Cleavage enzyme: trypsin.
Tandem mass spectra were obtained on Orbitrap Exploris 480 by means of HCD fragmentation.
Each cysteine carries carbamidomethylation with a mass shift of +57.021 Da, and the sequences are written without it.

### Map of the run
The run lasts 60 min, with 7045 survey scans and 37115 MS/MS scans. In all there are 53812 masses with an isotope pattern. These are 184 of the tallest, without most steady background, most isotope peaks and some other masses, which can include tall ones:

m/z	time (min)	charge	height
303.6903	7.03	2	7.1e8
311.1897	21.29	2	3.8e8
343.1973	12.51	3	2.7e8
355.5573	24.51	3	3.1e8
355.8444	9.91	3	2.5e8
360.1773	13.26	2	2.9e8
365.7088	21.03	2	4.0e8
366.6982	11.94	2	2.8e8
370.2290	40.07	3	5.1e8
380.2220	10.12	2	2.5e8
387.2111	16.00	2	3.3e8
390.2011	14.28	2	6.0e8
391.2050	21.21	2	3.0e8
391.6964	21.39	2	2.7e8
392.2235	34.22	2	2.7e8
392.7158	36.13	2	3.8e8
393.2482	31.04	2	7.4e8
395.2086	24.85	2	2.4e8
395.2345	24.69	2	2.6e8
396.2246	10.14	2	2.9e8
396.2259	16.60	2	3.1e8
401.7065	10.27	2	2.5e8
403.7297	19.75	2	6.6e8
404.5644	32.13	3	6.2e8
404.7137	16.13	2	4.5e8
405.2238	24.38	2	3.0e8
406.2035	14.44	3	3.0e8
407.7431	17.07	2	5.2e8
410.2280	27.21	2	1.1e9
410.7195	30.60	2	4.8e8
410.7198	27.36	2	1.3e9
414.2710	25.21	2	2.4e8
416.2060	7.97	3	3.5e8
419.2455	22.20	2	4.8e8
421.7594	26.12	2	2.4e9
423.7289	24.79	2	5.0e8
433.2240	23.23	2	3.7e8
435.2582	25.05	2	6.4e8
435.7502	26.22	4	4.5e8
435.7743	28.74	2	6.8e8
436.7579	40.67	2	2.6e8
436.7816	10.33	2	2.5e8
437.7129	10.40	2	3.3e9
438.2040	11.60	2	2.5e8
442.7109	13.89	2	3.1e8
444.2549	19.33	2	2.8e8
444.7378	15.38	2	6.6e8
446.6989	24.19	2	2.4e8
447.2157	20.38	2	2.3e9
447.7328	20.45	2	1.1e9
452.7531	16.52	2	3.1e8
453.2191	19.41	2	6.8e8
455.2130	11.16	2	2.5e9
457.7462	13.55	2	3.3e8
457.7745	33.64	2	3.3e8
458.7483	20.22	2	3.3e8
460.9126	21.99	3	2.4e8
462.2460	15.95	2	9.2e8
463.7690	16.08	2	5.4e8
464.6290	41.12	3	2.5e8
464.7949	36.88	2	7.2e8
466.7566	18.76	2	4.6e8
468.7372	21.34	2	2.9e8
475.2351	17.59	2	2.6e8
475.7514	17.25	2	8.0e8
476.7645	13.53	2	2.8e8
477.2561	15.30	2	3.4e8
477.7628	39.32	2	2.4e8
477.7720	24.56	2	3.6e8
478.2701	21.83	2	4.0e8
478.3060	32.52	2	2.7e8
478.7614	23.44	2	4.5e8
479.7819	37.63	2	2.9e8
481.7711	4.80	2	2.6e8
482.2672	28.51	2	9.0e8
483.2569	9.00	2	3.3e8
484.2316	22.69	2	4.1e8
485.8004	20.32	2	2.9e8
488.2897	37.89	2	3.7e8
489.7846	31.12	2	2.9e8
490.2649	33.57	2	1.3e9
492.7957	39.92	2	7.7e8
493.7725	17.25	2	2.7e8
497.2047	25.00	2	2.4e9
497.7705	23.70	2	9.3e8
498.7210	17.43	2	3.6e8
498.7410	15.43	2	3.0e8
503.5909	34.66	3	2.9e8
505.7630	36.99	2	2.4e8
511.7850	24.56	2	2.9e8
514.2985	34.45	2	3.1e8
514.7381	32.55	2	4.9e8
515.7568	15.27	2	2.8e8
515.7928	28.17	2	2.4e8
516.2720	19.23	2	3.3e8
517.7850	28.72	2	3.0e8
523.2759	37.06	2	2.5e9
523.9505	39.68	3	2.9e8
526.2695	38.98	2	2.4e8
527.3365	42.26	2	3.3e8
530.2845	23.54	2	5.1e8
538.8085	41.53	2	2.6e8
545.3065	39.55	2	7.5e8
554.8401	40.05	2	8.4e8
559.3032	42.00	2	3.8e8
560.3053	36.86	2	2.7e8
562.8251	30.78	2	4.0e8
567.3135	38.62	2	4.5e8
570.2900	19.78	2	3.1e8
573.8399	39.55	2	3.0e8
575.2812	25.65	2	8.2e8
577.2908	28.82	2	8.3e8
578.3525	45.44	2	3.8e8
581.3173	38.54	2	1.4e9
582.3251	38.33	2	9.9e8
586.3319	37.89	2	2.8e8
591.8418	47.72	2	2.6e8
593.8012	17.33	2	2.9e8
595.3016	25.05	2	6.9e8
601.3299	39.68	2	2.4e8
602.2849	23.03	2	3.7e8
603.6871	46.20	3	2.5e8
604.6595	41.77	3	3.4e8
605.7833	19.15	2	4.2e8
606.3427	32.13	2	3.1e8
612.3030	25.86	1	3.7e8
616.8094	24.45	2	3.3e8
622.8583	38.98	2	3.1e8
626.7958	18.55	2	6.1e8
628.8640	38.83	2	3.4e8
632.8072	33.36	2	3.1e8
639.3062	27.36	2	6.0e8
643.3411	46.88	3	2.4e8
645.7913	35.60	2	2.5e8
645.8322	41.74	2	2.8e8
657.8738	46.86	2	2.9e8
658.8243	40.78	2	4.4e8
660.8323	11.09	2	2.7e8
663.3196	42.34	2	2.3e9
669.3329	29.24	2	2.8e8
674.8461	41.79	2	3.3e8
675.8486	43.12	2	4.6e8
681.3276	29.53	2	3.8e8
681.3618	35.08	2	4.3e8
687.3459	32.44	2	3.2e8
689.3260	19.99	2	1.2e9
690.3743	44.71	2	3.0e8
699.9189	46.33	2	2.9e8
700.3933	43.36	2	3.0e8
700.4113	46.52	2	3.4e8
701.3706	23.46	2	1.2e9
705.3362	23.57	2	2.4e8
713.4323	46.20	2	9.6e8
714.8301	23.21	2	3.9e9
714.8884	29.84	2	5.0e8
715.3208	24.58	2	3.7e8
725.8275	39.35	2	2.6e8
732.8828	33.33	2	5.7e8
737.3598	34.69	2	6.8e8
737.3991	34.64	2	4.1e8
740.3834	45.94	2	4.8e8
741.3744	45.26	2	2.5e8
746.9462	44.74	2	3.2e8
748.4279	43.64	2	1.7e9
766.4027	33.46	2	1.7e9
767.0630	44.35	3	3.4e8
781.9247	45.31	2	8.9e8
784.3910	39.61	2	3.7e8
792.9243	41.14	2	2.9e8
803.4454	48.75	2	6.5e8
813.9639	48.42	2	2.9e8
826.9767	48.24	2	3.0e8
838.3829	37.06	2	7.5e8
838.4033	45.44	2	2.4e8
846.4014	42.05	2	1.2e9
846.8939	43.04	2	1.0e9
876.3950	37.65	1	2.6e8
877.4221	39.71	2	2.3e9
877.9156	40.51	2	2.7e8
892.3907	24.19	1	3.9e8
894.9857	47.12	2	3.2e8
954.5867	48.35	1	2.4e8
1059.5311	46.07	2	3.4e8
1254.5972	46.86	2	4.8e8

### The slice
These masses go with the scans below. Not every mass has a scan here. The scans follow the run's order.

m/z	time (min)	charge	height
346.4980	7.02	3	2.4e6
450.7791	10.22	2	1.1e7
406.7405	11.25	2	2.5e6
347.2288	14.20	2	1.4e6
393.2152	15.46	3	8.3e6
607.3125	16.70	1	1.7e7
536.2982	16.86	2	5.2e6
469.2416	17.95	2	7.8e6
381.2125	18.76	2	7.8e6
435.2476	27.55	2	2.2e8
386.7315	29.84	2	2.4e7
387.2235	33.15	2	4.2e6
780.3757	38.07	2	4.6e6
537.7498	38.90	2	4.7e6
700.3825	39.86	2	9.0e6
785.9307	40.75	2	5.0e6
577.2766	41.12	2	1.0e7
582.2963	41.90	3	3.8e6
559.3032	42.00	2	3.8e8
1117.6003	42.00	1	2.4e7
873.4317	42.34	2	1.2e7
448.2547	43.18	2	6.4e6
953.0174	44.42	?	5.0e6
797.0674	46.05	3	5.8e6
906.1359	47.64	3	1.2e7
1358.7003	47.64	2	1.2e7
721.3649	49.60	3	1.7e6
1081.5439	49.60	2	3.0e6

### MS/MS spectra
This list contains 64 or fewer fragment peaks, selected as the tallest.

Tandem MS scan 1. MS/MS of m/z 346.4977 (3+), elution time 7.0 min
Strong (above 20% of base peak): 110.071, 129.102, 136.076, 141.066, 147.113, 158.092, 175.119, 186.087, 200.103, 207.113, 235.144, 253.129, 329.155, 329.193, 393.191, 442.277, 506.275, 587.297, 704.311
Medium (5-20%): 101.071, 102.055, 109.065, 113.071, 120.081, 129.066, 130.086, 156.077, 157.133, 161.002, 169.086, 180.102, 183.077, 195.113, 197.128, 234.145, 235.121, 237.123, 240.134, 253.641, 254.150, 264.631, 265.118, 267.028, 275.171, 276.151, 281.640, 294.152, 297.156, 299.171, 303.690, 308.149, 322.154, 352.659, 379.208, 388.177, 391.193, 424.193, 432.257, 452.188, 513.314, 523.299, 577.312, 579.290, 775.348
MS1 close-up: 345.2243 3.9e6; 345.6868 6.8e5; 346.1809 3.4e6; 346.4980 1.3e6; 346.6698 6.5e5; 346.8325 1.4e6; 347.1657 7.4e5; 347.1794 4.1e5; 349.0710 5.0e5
Peak identities: 101.071 imm Q, 102.055 imm E, 110.071 imm H, 136.076 imm Y, 156.077 y1, 235.121 y2-H2O, 235.144 a2, 253.129 y2, 352.659 y6(2+), 388.177 y7(2+), 391.193 b4, 452.188 internal GEQH, 704.311 y6, 775.348 y7
Shortlist:
* VYAGEQHPH | likely

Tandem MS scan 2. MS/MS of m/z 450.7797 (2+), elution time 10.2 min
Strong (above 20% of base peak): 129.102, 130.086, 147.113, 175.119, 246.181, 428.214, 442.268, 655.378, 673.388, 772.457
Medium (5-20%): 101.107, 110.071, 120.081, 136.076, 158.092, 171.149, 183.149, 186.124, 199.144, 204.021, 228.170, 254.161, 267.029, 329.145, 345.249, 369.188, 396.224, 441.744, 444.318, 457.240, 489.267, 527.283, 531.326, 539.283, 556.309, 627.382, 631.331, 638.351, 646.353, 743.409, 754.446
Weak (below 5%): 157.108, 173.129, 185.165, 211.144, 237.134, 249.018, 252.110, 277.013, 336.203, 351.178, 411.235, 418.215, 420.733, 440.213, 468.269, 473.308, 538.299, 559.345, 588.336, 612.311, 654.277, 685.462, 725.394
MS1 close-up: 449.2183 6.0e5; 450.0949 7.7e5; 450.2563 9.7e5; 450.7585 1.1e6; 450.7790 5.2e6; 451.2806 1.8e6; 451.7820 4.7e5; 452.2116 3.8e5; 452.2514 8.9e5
Peak identities: 101.107 a1, 129.102 y1-H2O, 130.086 y1-NH3, 147.113 y1, 171.149 internal VV-CO, 199.144 internal VV, 211.144 b2-NH3, 228.170 b2, 246.181 y2, 329.145 internal VND, 345.249 y3, 428.214 internal VNDV, 440.213 b4-NH3, 442.268 parent-NH3(2+), 444.318 y4, 457.240 b4, 538.299 b5-H2O, 539.283 b5-NH3, 556.309 b5, 559.345 y5, 627.382 a6, 638.351 b6-NH3, 655.378 b6, 673.388 y6, 754.446 b7, 772.457 y7
Shortlist:
* KVNDVVVK | confident
Probable second peptide in the scan: RPDGSVIR, charge 2, m/z 450.25; its peaks: 175.119 y1, 254.161 b2, 369.188 b3, 531.326 y5, 612.311 b6, 646.353 y6, 725.394 b7, 743.409 y7

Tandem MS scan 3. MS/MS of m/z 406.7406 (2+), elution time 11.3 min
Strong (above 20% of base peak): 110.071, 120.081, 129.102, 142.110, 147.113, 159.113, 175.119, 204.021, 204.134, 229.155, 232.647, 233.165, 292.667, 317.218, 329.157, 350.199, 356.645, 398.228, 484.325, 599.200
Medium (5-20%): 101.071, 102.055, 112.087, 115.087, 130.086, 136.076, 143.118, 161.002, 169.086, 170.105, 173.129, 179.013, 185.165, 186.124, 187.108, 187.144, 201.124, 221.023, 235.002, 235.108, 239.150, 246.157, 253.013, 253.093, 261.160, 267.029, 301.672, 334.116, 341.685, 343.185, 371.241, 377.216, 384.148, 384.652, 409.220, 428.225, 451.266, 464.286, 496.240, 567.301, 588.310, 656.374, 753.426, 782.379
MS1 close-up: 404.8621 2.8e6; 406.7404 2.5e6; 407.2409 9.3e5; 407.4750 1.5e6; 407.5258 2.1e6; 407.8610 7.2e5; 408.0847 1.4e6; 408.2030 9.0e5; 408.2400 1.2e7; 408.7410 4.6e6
Peak identities: 112.087 imm R-NH3, 175.119 y1, 329.157 b3, 398.228 parent-NH3(2+), 428.225 b4, 484.325 y4, 656.374 y6
Shortlist:
* RDGVPLR | unlikely
* APRNGLGK | unlikely
Different peptides fit this precursor.

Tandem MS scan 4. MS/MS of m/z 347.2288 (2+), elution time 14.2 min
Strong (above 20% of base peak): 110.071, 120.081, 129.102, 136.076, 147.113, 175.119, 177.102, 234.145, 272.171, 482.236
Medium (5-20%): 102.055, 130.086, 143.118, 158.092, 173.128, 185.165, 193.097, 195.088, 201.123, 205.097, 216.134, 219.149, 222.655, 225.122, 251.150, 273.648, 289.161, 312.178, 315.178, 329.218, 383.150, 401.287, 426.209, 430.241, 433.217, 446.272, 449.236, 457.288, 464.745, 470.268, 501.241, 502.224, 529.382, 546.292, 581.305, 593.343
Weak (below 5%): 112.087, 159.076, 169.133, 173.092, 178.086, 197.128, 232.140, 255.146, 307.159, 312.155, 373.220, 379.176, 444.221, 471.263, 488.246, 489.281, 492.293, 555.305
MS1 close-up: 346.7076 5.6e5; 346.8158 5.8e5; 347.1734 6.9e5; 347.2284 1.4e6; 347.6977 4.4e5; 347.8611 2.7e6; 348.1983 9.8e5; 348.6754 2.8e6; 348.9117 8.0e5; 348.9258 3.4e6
Peak identities: none made
Shortlist: unidentified

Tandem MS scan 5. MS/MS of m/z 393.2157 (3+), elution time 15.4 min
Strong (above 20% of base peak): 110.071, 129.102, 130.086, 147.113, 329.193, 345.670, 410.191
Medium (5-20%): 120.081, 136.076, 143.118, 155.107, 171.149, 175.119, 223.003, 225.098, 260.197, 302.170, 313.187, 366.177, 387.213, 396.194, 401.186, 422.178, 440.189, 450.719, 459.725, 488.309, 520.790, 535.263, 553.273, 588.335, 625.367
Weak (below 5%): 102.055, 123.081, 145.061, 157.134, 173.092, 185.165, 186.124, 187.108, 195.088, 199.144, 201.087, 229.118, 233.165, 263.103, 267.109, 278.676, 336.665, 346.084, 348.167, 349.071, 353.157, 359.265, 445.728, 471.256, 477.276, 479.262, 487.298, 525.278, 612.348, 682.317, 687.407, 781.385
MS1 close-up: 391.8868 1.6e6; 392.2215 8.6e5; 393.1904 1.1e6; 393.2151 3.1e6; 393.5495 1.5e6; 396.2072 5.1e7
Peak identities: 102.055 imm E, 110.071 imm H, 129.102 y1-H2O, 130.086 y1-NH3, 145.061 internal SG, 147.113 y1, 225.098 b2, 229.118 internal EV, 260.197 y2, 267.109 internal HE, 313.187 y5(2+), 336.665 b7-H2O(2+), 345.670 b7(2+), 348.167 internal HEV-H2O, 353.157 b4, 359.265 y3, 366.177 internal HEV, 387.213 parent-H2O(3+), 401.186 b8-H2O(2+), 410.191 b8(2+), 422.178 b5-H2O, 440.189 b5, 450.719 b9-H2O(2+), 459.725 b9(2+), 477.276 y9(2+), 479.262 internal LHEV, 488.309 y4, 520.790 y10(2+), 525.278 a6, 535.263 b6-H2O, 553.273 b6, 625.367 y5
Shortlist:
* HSGASLHEVIK | confident

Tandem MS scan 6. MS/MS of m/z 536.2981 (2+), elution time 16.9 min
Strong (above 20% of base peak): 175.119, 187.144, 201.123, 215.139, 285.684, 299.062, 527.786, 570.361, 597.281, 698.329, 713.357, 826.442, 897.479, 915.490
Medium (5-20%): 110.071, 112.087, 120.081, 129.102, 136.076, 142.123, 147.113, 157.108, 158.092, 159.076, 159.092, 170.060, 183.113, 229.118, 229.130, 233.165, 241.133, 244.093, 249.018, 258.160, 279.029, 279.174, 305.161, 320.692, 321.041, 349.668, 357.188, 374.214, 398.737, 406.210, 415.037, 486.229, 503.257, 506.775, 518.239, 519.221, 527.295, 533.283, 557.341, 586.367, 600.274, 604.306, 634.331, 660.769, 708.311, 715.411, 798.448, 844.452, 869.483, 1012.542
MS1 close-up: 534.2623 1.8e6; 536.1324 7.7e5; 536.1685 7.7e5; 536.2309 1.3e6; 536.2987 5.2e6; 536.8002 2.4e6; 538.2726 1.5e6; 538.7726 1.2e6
Peak identities: 112.087 imm R-NH3, 157.108 y1-H2O, 158.092 y1-NH3, 175.119 y1, 229.130 y2-NH3, 244.093 internal EGG, 357.188 b3, 486.229 b4, 527.295 parent-H2O(2+), 527.786 parent-NH3(2+), 586.367 y6, 600.274 b6, 713.357 b7, 715.411 y7, 798.448 a8, 826.442 b8, 844.452 y8, 869.483 a9, 897.479 b9, 915.490 y9
Shortlist:
* RAEEGGLLAR | confident

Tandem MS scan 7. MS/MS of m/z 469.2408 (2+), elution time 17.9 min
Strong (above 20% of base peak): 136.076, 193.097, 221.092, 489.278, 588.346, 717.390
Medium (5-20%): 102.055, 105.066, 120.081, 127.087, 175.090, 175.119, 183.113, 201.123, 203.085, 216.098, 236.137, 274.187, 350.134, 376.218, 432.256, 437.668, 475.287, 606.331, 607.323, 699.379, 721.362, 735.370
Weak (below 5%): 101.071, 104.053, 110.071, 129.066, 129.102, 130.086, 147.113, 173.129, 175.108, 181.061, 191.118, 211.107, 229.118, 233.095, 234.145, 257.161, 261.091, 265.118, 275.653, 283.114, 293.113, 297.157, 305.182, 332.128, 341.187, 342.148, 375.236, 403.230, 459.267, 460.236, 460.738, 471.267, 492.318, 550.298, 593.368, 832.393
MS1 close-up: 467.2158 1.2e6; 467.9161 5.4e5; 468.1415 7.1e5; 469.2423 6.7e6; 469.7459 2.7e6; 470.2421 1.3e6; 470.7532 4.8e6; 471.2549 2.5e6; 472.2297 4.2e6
Peak identities: 102.055 imm E, 136.076 imm Y, 173.129 internal TV-CO, 175.119 y1, 183.113 internal TV-H2O, 193.097 a2, 201.123 internal TV, 211.107 internal EV-H2O, 216.098 internal GGT, 221.092 b2, 229.118 internal EV, 236.137 y5-H2O(2+), 257.161 y2-NH3, 265.118 internal YE-CO, 274.187 y2, 293.113 internal YE, 332.128 b3-H2O, 350.134 b3, 375.236 y3, 432.256 y4, 460.236 parent-H2O(2+), 471.267 y5-H2O, 489.278 y5, 588.346 y6, 699.379 y7-H2O, 717.390 y7
Shortlist:
* GYEVGGTVR | confident

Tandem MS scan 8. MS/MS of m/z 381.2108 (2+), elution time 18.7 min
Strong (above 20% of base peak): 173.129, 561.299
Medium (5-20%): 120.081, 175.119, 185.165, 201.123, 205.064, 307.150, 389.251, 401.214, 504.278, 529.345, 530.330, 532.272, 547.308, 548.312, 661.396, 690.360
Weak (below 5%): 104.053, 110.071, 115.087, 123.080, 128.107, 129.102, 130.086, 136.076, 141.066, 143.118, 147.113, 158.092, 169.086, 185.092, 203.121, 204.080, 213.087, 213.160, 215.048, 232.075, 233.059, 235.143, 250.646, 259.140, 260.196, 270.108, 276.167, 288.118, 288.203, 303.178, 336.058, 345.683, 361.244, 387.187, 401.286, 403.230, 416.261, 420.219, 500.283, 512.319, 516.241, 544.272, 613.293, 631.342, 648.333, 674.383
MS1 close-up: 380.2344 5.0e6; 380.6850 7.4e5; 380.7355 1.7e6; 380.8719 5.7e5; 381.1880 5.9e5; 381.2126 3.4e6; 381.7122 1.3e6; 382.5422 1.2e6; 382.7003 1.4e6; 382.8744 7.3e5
Peak identities: 158.092 y1-NH3, 173.129 a2, 175.119 y1, 201.123 b2, 259.140 y2-NH3, 276.167 y2, 387.187 internal GDIT, 389.251 y3, 504.278 y4, 544.272 y5-NH3, 561.299 y5, 674.383 y6
Shortlist:
* SLGDITR | probable

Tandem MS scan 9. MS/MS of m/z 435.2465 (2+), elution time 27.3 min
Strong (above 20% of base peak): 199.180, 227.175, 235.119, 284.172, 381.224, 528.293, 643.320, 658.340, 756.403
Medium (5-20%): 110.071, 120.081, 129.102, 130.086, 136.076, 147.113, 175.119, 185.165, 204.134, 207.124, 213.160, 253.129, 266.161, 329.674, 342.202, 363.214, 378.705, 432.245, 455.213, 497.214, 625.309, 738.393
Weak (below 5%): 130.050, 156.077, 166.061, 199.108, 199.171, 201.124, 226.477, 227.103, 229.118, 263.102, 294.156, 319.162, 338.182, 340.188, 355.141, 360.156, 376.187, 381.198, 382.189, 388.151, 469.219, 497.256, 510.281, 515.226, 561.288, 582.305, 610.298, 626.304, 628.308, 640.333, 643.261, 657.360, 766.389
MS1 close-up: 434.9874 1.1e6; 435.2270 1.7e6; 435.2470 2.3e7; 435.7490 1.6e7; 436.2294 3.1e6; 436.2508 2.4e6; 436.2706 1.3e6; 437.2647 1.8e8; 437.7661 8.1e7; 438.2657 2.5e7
Peak identities: 110.071 imm H, 120.081 imm F, 129.102 y1-H2O, 130.086 y1-NH3, 147.113 y1, 199.180 a2, 201.124 internal LD-CO, 207.124 internal PH-CO, 227.175 b2, 229.118 internal LD, 235.119 internal PH, 263.102 internal DF, 266.161 y2-H2O, 284.172 y2, 342.202 b3, 360.156 internal DFP, 363.214 y3-H2O, 376.187 internal LDF, 378.705 y6(2+), 381.224 y3, 382.189 internal FPH, 497.214 internal DFPH, 510.281 y4-H2O, 528.293 y4, 625.309 y5-H2O, 643.320 y5, 738.393 y6-H2O, 756.403 y6
Shortlist:
* ILDFPHK | confident

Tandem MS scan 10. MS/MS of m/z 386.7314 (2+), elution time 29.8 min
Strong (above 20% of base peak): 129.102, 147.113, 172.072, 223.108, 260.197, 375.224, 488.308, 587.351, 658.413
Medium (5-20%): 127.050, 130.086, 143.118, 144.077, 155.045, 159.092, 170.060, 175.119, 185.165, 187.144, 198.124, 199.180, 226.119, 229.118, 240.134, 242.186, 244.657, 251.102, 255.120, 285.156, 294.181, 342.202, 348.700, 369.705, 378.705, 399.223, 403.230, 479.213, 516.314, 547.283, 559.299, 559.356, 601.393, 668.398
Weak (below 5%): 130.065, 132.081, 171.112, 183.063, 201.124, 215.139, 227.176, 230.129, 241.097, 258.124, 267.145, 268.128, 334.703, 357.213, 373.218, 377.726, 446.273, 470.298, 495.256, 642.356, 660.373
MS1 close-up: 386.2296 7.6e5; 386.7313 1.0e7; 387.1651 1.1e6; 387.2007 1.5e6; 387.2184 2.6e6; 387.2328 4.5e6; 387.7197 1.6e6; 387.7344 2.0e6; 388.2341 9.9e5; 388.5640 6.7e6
Peak identities: 129.102 y1-H2O, 130.086 y1-NH3, 143.118 internal GI-CO, 144.077 a2, 147.113 y1, 155.045 b2-NH3, 171.112 internal GI, 172.072 b2, 199.180 internal II-CO, 201.124 internal ID-CO, 227.176 internal II, 229.118 internal ID, 242.186 y2-H2O, 244.657 y4(2+), 260.197 y2, 267.145 b3-H2O, 268.128 b3-NH3, 285.156 b3, 342.202 internal IID, 357.213 y3-H2O, 375.224 y3, 377.726 parent-H2O(2+), 399.223 internal GIID, 470.298 y4-H2O, 488.308 y4, 495.256 b5-H2O, 601.393 y5, 658.413 y6
Shortlist:
* NGIIDLK | confident

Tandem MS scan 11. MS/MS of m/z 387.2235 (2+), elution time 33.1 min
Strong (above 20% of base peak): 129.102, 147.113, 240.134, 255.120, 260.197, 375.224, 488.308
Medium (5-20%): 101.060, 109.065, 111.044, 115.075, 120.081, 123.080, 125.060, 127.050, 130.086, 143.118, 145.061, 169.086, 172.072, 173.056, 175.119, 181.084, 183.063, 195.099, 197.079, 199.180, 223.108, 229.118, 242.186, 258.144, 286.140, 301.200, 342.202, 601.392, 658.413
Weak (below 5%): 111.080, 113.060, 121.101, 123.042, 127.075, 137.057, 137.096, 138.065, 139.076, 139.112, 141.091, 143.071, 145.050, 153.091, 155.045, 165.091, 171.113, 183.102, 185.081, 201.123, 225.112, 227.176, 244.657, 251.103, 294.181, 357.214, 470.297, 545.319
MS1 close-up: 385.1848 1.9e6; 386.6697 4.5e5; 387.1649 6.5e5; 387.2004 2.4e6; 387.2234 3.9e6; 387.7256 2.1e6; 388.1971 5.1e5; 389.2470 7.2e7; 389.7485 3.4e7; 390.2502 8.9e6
Relative to scan 10, the neutral mass is about 0.98 Da heavier. Recurring here: scan 10's y1, y2, y3, y4, y4(2+), y5 and y6. Shifted by that mass: scan 10's b2 to 173.056, b3 to 286.140.
Peak identities: 129.102 y1-H2O, 130.086 y1-NH3, 143.118 internal GI-CO, 145.061 a2, 147.113 y1, 155.045 b2-H2O, 171.113 internal GI, 173.056 b2, 199.180 internal II-CO, 201.123 internal ID-CO, 227.176 internal II, 229.118 internal ID, 242.186 y2-H2O, 244.657 y4(2+), 258.144 a3, 260.197 y2, 286.140 b3, 301.200 y5(2+), 342.202 internal IID, 357.214 y3-H2O, 375.224 y3, 470.297 y4-H2O, 488.308 y4, 601.392 y5, 658.413 y6
Shortlist:
* N[Deamidated]GIIDLK | confident

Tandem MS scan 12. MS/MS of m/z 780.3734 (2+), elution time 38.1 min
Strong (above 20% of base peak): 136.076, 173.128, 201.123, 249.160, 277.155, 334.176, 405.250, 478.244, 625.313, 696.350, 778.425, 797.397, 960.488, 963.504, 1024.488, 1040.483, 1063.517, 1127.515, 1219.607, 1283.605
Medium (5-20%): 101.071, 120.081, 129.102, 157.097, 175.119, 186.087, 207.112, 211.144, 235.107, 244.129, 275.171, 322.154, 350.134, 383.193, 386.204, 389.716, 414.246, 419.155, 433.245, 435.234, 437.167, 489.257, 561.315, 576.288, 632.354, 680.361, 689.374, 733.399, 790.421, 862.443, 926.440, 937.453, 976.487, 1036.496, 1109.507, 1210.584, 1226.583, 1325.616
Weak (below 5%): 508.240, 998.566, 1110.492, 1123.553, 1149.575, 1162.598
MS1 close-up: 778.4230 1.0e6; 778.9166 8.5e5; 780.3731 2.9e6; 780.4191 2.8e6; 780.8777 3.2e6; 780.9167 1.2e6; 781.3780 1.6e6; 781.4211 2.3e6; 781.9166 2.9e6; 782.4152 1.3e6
Peak identities: 120.081 imm F, 129.102 internal GV-CO, 136.076 imm Y, 157.097 internal GV, 175.119 y1, 244.129 internal GVS, 249.160 a2, 277.155 b2, 322.154 y2, 334.176 b3, 405.250 a4, 414.246 y4-CH4SO, 433.245 b4, 478.244 y4, 561.315 y5-CH4SO, 625.313 y5, 632.354 y6-CH4SO, 696.350 y6, 733.399 y7-CH4SO, 797.397 y7, 862.443 y8-CH4SO, 926.440 y8, 976.487 y9-CH4SO, 1040.483 y9, 1063.517 y10-CH4SO, 1109.507 y10-H2O, 1110.492 y10-NH3, 1127.515 y10, 1219.607 y12-CH4SO, 1226.583 y11, 1283.605 y12
Shortlist:
* YIGVSNETAFGVM[Oxidation]R | probable

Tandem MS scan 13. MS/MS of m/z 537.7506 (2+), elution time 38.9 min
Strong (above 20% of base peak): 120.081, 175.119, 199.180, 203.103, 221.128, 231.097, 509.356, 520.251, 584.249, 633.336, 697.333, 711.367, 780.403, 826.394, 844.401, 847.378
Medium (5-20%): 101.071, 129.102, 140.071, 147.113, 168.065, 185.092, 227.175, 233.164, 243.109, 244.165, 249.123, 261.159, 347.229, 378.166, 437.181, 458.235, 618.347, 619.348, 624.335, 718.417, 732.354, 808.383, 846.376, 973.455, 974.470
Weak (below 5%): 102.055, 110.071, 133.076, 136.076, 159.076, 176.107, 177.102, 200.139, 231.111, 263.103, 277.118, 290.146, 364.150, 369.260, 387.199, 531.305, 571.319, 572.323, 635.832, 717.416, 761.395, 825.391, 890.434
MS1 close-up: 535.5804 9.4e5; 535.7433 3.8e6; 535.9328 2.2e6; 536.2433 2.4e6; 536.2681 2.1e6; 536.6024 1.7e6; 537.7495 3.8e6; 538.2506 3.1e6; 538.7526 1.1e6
Peak identities: 102.055 imm E, 120.081 imm F, 175.119 y1, 203.103 a2, 231.097 b2, 233.164 internal FL-CO, 249.123 internal EF-CO, 261.159 internal FL, 277.118 internal EF, 290.146 y2, 378.166 b3, 437.181 y3, 520.251 y4-CH4SO, 584.249 y4, 633.336 y5-CH4SO, 697.333 y5, 780.403 y6-CH4SO, 826.394 y6-H2O, 844.401 y6
Shortlist:
* TEFLFM[Oxidation]DR | confident

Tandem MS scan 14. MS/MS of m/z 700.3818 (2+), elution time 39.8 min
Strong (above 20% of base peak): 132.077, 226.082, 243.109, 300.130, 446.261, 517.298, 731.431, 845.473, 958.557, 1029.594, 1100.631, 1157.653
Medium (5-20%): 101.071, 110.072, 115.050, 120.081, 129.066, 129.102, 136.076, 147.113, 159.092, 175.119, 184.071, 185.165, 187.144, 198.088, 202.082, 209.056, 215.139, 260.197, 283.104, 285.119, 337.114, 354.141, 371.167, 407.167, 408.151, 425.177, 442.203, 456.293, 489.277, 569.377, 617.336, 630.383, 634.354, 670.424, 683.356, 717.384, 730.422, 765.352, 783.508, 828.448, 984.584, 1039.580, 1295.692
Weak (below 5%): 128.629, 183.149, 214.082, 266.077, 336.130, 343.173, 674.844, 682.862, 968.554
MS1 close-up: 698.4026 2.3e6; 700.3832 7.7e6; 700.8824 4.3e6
Peak identities: 101.071 imm Q, 129.066 internal GA, 129.102 y1-H2O, 147.113 y1, 187.144 internal TL-CO, 215.139 internal TL, 226.082 b2-NH3, 243.109 b2, 260.197 y2, 283.104 b3-NH3, 300.130 b3, 343.173 a4, 354.141 b4-NH3, 371.167 b4, 425.177 b5-NH3, 442.203 b5, 446.261 y4, 517.298 y5, 630.383 y6, 634.354 y13-H2O(2+), 731.431 y7, 828.448 y8-NH3, 845.473 y8, 958.557 y9, 1029.594 y10, 1100.631 y11, 1157.653 y12
Shortlist:
* NQGAALNTLAGEIK | confident

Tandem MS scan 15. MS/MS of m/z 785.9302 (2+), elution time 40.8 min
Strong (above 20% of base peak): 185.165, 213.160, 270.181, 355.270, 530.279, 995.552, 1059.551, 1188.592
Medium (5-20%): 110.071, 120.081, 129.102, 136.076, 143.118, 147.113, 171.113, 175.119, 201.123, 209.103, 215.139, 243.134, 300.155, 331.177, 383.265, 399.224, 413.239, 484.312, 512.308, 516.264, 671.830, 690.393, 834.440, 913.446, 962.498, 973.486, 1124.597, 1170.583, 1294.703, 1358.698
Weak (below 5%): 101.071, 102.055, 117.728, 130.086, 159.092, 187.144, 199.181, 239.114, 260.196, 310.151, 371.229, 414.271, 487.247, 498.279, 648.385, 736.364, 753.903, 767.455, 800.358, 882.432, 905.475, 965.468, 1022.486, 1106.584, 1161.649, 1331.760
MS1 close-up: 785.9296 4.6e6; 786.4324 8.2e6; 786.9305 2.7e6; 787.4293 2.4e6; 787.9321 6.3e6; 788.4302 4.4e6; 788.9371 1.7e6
Peak identities: 101.071 imm Q, 102.055 imm E, 129.102 y1-H2O, 130.086 y1-NH3, 143.118 internal GI-CO, 147.113 y1, 171.113 internal GI, 185.165 a2, 213.160 b2, 215.139 internal IE-CO, 243.134 internal IE, 260.196 y2, 270.181 b3, 300.155 internal GIE, 355.270 y3-H2O, 383.265 b4, 399.224 internal VGIE, 484.312 y4-NH3, 498.279 y10-CH4SO(2+), 512.308 b5, 530.279 y10(2+), 834.440 y7, 905.475 y8, 962.498 y9, 995.552 y10-CH4SO, 1059.551 y10, 1124.597 y11-CH4SO, 1170.583 y11-H2O, 1188.592 y11, 1294.703 y13-CH4SO, 1358.698 y13
Shortlist:
* IVGIEPGAGEM[Oxidation]QLLK | confident

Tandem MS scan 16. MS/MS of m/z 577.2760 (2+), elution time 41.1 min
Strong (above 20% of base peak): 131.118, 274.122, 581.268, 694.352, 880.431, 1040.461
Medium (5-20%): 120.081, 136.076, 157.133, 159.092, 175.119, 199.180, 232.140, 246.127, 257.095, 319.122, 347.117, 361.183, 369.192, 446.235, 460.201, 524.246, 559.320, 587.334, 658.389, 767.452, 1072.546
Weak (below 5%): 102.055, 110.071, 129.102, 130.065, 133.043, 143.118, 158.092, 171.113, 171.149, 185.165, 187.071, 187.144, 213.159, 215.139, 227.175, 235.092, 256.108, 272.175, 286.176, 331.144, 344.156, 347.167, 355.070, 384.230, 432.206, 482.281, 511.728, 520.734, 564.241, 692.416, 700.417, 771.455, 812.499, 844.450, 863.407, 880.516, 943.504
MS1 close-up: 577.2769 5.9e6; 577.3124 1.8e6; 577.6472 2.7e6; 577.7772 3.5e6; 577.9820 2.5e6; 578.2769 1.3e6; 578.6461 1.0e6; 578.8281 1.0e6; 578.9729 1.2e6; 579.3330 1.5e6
Peak identities: 102.055 imm E, 133.043 imm C(cam), 136.076 imm Y, 143.118 internal LG-CO, 158.092 y1-NH3, 159.092 imm W, 171.113 internal LG, 175.119 y1, 187.071 internal GE, 246.127 a2, 256.108 b2-H2O, 274.122 b2, 319.122 internal CW-CO, 344.156 y3-NH3, 347.117 internal CW, 361.183 y3, 432.206 a3, 460.201 b3, 511.728 y8-H2O(2+), 520.734 y8(2+), 524.246 y4, 564.241 y5-NH3, 581.268 y5, 694.352 y6, 863.407 y7-NH3, 880.431 y7, 1040.461 y8
Shortlist:
* ICWLGYGER | confident

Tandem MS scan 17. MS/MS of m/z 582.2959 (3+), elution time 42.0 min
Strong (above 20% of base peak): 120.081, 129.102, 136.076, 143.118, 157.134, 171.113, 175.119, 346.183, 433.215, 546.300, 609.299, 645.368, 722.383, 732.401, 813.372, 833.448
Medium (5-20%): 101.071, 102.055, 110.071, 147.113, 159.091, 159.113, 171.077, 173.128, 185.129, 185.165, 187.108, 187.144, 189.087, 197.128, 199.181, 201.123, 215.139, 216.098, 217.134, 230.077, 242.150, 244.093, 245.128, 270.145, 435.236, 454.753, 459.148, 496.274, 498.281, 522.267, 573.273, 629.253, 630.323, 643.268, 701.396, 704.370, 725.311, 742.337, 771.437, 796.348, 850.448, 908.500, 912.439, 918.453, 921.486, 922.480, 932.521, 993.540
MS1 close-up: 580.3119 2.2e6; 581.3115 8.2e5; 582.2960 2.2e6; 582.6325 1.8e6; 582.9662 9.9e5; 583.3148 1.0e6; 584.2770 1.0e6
Peak identities: 143.118 a2, 157.134 internal LA-CO, 159.113 internal SV-CO, 171.077 internal TS-H2O, 171.113 b2, 173.128 internal VT-CO, 175.119 y1, 185.129 internal LA, 187.108 internal SV, 189.087 internal TS, 201.123 internal VT, 230.077 internal ND, 346.183 y3, 433.215 y4, 459.148 internal NDND, 546.300 y5, 629.253 b6, 645.368 y6, 725.311 b7-NH3, 732.401 y7, 742.337 b7, 796.348 b8-NH3, 813.372 b8, 833.448 y8, 912.439 b9, 932.521 y9
Shortlist:
* AVNDNDLAVTSVLSGNR | confident

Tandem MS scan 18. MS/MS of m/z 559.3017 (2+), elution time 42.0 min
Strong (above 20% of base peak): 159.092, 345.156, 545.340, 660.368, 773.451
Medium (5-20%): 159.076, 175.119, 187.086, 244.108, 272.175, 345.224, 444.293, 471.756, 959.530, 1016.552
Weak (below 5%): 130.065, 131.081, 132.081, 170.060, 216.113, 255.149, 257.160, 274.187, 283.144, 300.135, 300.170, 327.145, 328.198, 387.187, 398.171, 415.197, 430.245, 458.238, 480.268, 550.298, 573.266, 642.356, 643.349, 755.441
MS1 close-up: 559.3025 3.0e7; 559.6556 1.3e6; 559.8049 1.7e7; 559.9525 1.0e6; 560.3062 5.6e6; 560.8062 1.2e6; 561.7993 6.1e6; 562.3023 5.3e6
Peak identities: 131.081 a2, 159.076 b2, 159.092 imm W, 175.119 y1, 216.113 internal GW-CO, 244.108 internal GW, 257.160 y2-NH3, 272.175 internal WL-CO, 274.187 y2, 300.170 internal WL, 327.145 b3-H2O, 328.198 y3-NH3, 345.156 b3, 345.224 y3, 387.187 internal DTVA, 415.197 internal WLD, 430.245 a4, 444.293 y4, 458.238 b4, 471.756 y8-NH3(2+), 480.268 y8(2+), 545.340 y5, 550.298 parent-H2O(2+), 573.266 b5, 642.356 y6-H2O, 660.368 y6, 755.441 y7-H2O, 773.451 y7, 959.530 y8, 1016.552 y9
Shortlist:
* TGWLDTVAVR | confident

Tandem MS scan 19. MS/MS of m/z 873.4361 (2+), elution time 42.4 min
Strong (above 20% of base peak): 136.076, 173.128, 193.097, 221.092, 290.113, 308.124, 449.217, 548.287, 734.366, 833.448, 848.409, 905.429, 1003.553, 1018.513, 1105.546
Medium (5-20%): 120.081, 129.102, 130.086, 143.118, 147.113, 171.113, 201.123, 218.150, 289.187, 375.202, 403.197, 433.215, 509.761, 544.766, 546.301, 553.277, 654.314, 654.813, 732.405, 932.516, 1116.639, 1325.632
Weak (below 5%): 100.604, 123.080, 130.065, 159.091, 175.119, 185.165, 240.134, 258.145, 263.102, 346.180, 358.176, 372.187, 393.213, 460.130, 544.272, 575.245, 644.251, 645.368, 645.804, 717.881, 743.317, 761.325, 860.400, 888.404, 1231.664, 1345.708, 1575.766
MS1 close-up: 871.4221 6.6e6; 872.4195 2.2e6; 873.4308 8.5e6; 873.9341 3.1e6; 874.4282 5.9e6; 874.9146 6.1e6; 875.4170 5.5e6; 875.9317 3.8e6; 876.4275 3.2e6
Against scan 17, the neutral mass is about 0.99 Da heavier. The peaks in common include scan 17's y1, y3, y4, y5, y6, y7, y8 and y9. Shifted by that mass: scan 17's b7 to 743.317.
Peak identities: 143.118 a2, 171.113 b2, 175.119 y1, 258.145 a3, 346.180 y3, 433.215 y4, 546.301 y5, 645.368 y6, 732.405 y7, 743.317 b7, 833.448 y8, 932.516 y9, 1003.553 y10, 1116.639 y11, 1231.664 y12, 1345.708 y13, 1575.766 y15
Shortlist:
* AVN[Deamidated]DNDLAVTSVLSGNR | probable

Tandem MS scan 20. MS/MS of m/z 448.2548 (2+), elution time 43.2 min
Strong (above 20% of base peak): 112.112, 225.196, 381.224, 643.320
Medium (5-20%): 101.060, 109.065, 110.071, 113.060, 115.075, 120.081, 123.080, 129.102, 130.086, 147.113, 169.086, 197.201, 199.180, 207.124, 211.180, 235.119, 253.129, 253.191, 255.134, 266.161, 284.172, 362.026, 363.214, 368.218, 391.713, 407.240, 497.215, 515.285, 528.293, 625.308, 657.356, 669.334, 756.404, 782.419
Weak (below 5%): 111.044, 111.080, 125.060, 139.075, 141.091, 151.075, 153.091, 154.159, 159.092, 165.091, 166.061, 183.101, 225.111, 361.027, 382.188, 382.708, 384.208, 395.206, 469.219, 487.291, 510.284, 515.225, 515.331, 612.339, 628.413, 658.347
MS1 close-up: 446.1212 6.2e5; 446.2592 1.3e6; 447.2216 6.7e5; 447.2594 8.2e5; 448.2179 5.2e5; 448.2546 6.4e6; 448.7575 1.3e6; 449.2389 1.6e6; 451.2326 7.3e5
Peak identities: 110.071 imm H, 112.112 a1, 120.081 imm F, 129.102 y1-H2O, 130.086 y1-NH3, 147.113 y1, 207.124 internal PH-CO, 225.196 a2, 235.119 internal PH, 253.191 b2, 266.161 y2-H2O, 284.172 y2, 363.214 y3-H2O, 368.218 b3, 381.224 y3, 382.188 internal FPH, 487.291 a4, 497.215 internal DFPH, 510.284 y4-H2O, 515.285 b4, 528.293 y4, 612.339 b5, 625.308 y5-H2O, 643.320 y5, 756.404 y6
Shortlist:
* [Delta:H(2)C(2)]-ILDFPHK | possible

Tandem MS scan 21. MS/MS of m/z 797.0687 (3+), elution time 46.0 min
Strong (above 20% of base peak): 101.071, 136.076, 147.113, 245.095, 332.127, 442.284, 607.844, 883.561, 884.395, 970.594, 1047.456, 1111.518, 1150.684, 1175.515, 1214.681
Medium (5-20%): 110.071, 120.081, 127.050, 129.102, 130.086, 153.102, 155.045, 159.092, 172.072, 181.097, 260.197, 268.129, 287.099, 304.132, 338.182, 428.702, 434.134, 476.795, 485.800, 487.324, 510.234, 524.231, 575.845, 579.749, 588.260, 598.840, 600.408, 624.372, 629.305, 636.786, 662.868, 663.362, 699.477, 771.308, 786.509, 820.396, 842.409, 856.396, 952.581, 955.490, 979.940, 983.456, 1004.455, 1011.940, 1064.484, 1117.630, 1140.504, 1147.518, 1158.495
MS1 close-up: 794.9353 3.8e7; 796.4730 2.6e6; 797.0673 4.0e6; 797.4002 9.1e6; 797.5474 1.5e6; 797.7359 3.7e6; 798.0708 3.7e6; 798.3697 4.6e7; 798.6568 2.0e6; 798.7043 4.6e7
Peak identities: 101.071 imm Q, 110.071 imm H, 129.102 y1-H2O, 130.086 y1-NH3, 136.076 imm Y, 147.113 y1, 155.045 b2-NH3, 172.072 b2, 245.095 internal PM[Oxidation], 260.197 y2, 287.099 b3, 332.127 internal PM[Oxidation]S, 338.182 internal ISH, 434.134 b4, 442.284 y8(2+), 476.795 y9-H2O(2+), 485.800 y9(2+), 487.324 y4, 524.231 b9(2+), 575.845 y11-CH4SO(2+), 579.749 b10-NH3(2+), 588.260 b10(2+), 598.840 y11-H2O(2+), 600.408 y5, 607.844 y11(2+), 624.372 internal PSVLNL, 636.786 b11(2+), 662.868 y12-H2O(2+), 663.362 y12-NH3(2+), 699.477 y6, 771.308 b7, 786.509 y7, 820.396 b8-CH4SO, 856.396 a8, 883.561 y8, 884.395 b8, 952.581 y9-H2O, 970.594 y9, 983.456 b9-CH4SO, 1047.456 b9, 1111.518 b10-CH4SO, 1117.630 y10, 1147.518 a10, 1150.684 y11-CH4SO, 1158.495 b10-NH3, 1175.515 b10, 1214.681 y11
Shortlist:
* GNDM[Oxidation]ISHLYQPM[Oxidation]SPSVLNLIK | confident

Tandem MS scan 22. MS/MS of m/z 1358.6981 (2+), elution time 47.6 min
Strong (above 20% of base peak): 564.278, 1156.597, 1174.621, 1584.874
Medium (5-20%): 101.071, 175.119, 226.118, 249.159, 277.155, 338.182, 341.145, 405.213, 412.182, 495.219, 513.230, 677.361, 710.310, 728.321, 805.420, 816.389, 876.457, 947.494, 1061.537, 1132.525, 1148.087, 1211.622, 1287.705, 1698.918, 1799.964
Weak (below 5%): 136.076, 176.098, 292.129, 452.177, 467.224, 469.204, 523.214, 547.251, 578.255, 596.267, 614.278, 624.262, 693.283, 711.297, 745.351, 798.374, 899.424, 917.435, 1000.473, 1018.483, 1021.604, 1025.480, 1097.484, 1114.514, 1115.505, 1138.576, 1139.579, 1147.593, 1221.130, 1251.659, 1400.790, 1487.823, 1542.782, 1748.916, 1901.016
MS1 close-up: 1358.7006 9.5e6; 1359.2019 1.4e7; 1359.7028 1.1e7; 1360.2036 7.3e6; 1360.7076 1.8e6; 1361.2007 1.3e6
Peak identities: 101.071 imm Q, 136.076 imm Y, 175.119 y1, 226.118 internal QP, 249.159 a2, 277.155 b2, 292.129 internal YQ, 338.182 y2, 341.145 internal PQD, 405.213 b3, 412.182 internal PQDA, 467.224 y3, 469.204 internal QPQD, 513.230 internal PQDAT, 547.251 y4-NH3, 564.278 y4, 614.278 internal PQDATT, 677.361 y5, 728.321 b6-NH3, 745.351 b6, 798.374 b7-H2O, 805.420 y6, 816.389 b7, 876.457 y7, 899.424 b8-H2O, 917.435 b8, 947.494 y8, 1000.473 b9-H2O, 1018.483 b9, 1061.537 y9, 1114.514 b10-H2O, 1115.505 b10-NH3, 1132.525 b10, 1147.593 y21-H2O(2+), 1148.087 y21-NH3(2+), 1156.597 y21(2+), 1174.621 y10, 1211.622 y22-H2O(2+), 1287.705 y11, 1400.790 y12, 1487.823 y13, 1542.782 b14, 1584.874 y14, 1698.918 y15, 1799.964 y16, 1901.016 y17
Shortlist:
* LYQPQDATTNPSLILNAAQIPEYR | confident

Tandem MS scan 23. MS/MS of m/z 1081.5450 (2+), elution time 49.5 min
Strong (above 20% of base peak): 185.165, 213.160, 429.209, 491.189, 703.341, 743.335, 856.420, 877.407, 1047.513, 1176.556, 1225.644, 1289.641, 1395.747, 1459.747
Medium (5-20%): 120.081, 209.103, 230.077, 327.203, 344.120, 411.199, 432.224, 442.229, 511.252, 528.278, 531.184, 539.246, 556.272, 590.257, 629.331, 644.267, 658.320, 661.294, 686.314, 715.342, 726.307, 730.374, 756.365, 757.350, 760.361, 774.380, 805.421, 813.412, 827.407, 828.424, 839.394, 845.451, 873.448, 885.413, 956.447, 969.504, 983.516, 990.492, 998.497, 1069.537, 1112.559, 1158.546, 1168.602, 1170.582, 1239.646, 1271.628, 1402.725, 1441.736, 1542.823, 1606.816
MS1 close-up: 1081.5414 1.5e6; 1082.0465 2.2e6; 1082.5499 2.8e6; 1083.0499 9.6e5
Peak identities: 120.081 imm F, 185.165 a2, 209.103 internal HA, 213.160 b2, 230.077 internal ND, 327.203 b3, 344.120 internal NDN, 411.199 y4-H2O, 429.209 y4, 432.224 internal NFGI, 442.229 b4, 491.189 internal NDNF, 528.278 y5, 539.246 b5-NH3, 556.272 b5, 629.331 y6, 686.314 b6-NH3, 703.341 b6, 730.374 y7, 743.335 b7-NH3, 760.361 b7, 813.412 y8-CH4SO, 845.451 a8, 856.420 b8-NH3, 873.448 b8, 877.407 y8, 969.504 b9-NH3, 983.516 y10-CH4SO, 990.492 y9, 1047.513 y10, 1112.559 y11-CH4SO, 1158.546 y11-H2O, 1176.556 y11, 1225.644 y12-CH4SO, 1271.628 y12-H2O, 1289.641 y12, 1395.747 y14-CH4SO, 1402.725 y13, 1441.736 y14-H2O, 1459.747 y14, 1542.823 y15-CH4SO, 1606.816 y15
Shortlist:
* VINDNFGIIEGLM[Oxidation]TTVHATT | confident

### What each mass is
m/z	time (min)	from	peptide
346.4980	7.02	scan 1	VYAGEQHPH (uncertain)
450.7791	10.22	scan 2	KVNDVVVK
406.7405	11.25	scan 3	RDGVPLR (only a guess)
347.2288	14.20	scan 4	unknown
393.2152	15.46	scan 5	HSGASLHEVIK
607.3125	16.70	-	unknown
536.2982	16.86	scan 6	RAEEGGLLAR
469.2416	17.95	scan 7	GYEVGGTVR
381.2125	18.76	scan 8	SLGDITR
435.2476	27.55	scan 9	ILDFPHK
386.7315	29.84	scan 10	NGIIDLK
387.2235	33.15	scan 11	N[Deamidated]GIIDLK
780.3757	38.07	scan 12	YIGVSNETAFGVM[Oxidation]R
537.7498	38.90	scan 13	TEFLFM[Oxidation]DR
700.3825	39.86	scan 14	NQGAALNTLAGEIK
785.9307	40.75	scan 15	IVGIEPGAGEM[Oxidation]QLLK
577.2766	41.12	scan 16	ICWLGYGER
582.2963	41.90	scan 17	AVNDNDLAVTSVLSGNR
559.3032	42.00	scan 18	TGWLDTVAVR
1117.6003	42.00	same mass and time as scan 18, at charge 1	TGWLDTVAVR
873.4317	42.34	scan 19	AVN[Deamidated]DNDLAVTSVLSGNR
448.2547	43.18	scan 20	[Delta:H(2)C(2)]-ILDFPHK (only a guess)
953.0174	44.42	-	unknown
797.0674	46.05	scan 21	GNDM[Oxidation]ISHLYQPM[Oxidation]SPSVLNLIK
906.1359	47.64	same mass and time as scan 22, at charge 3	LYQPQDATTNPSLILNAAQIPEYR
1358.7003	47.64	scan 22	LYQPQDATTNPSLILNAAQIPEYR
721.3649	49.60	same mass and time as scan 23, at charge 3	VINDNFGIIEGLM[Oxidation]TTVHATT
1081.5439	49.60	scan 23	VINDNFGIIEGLM[Oxidation]TTVHATT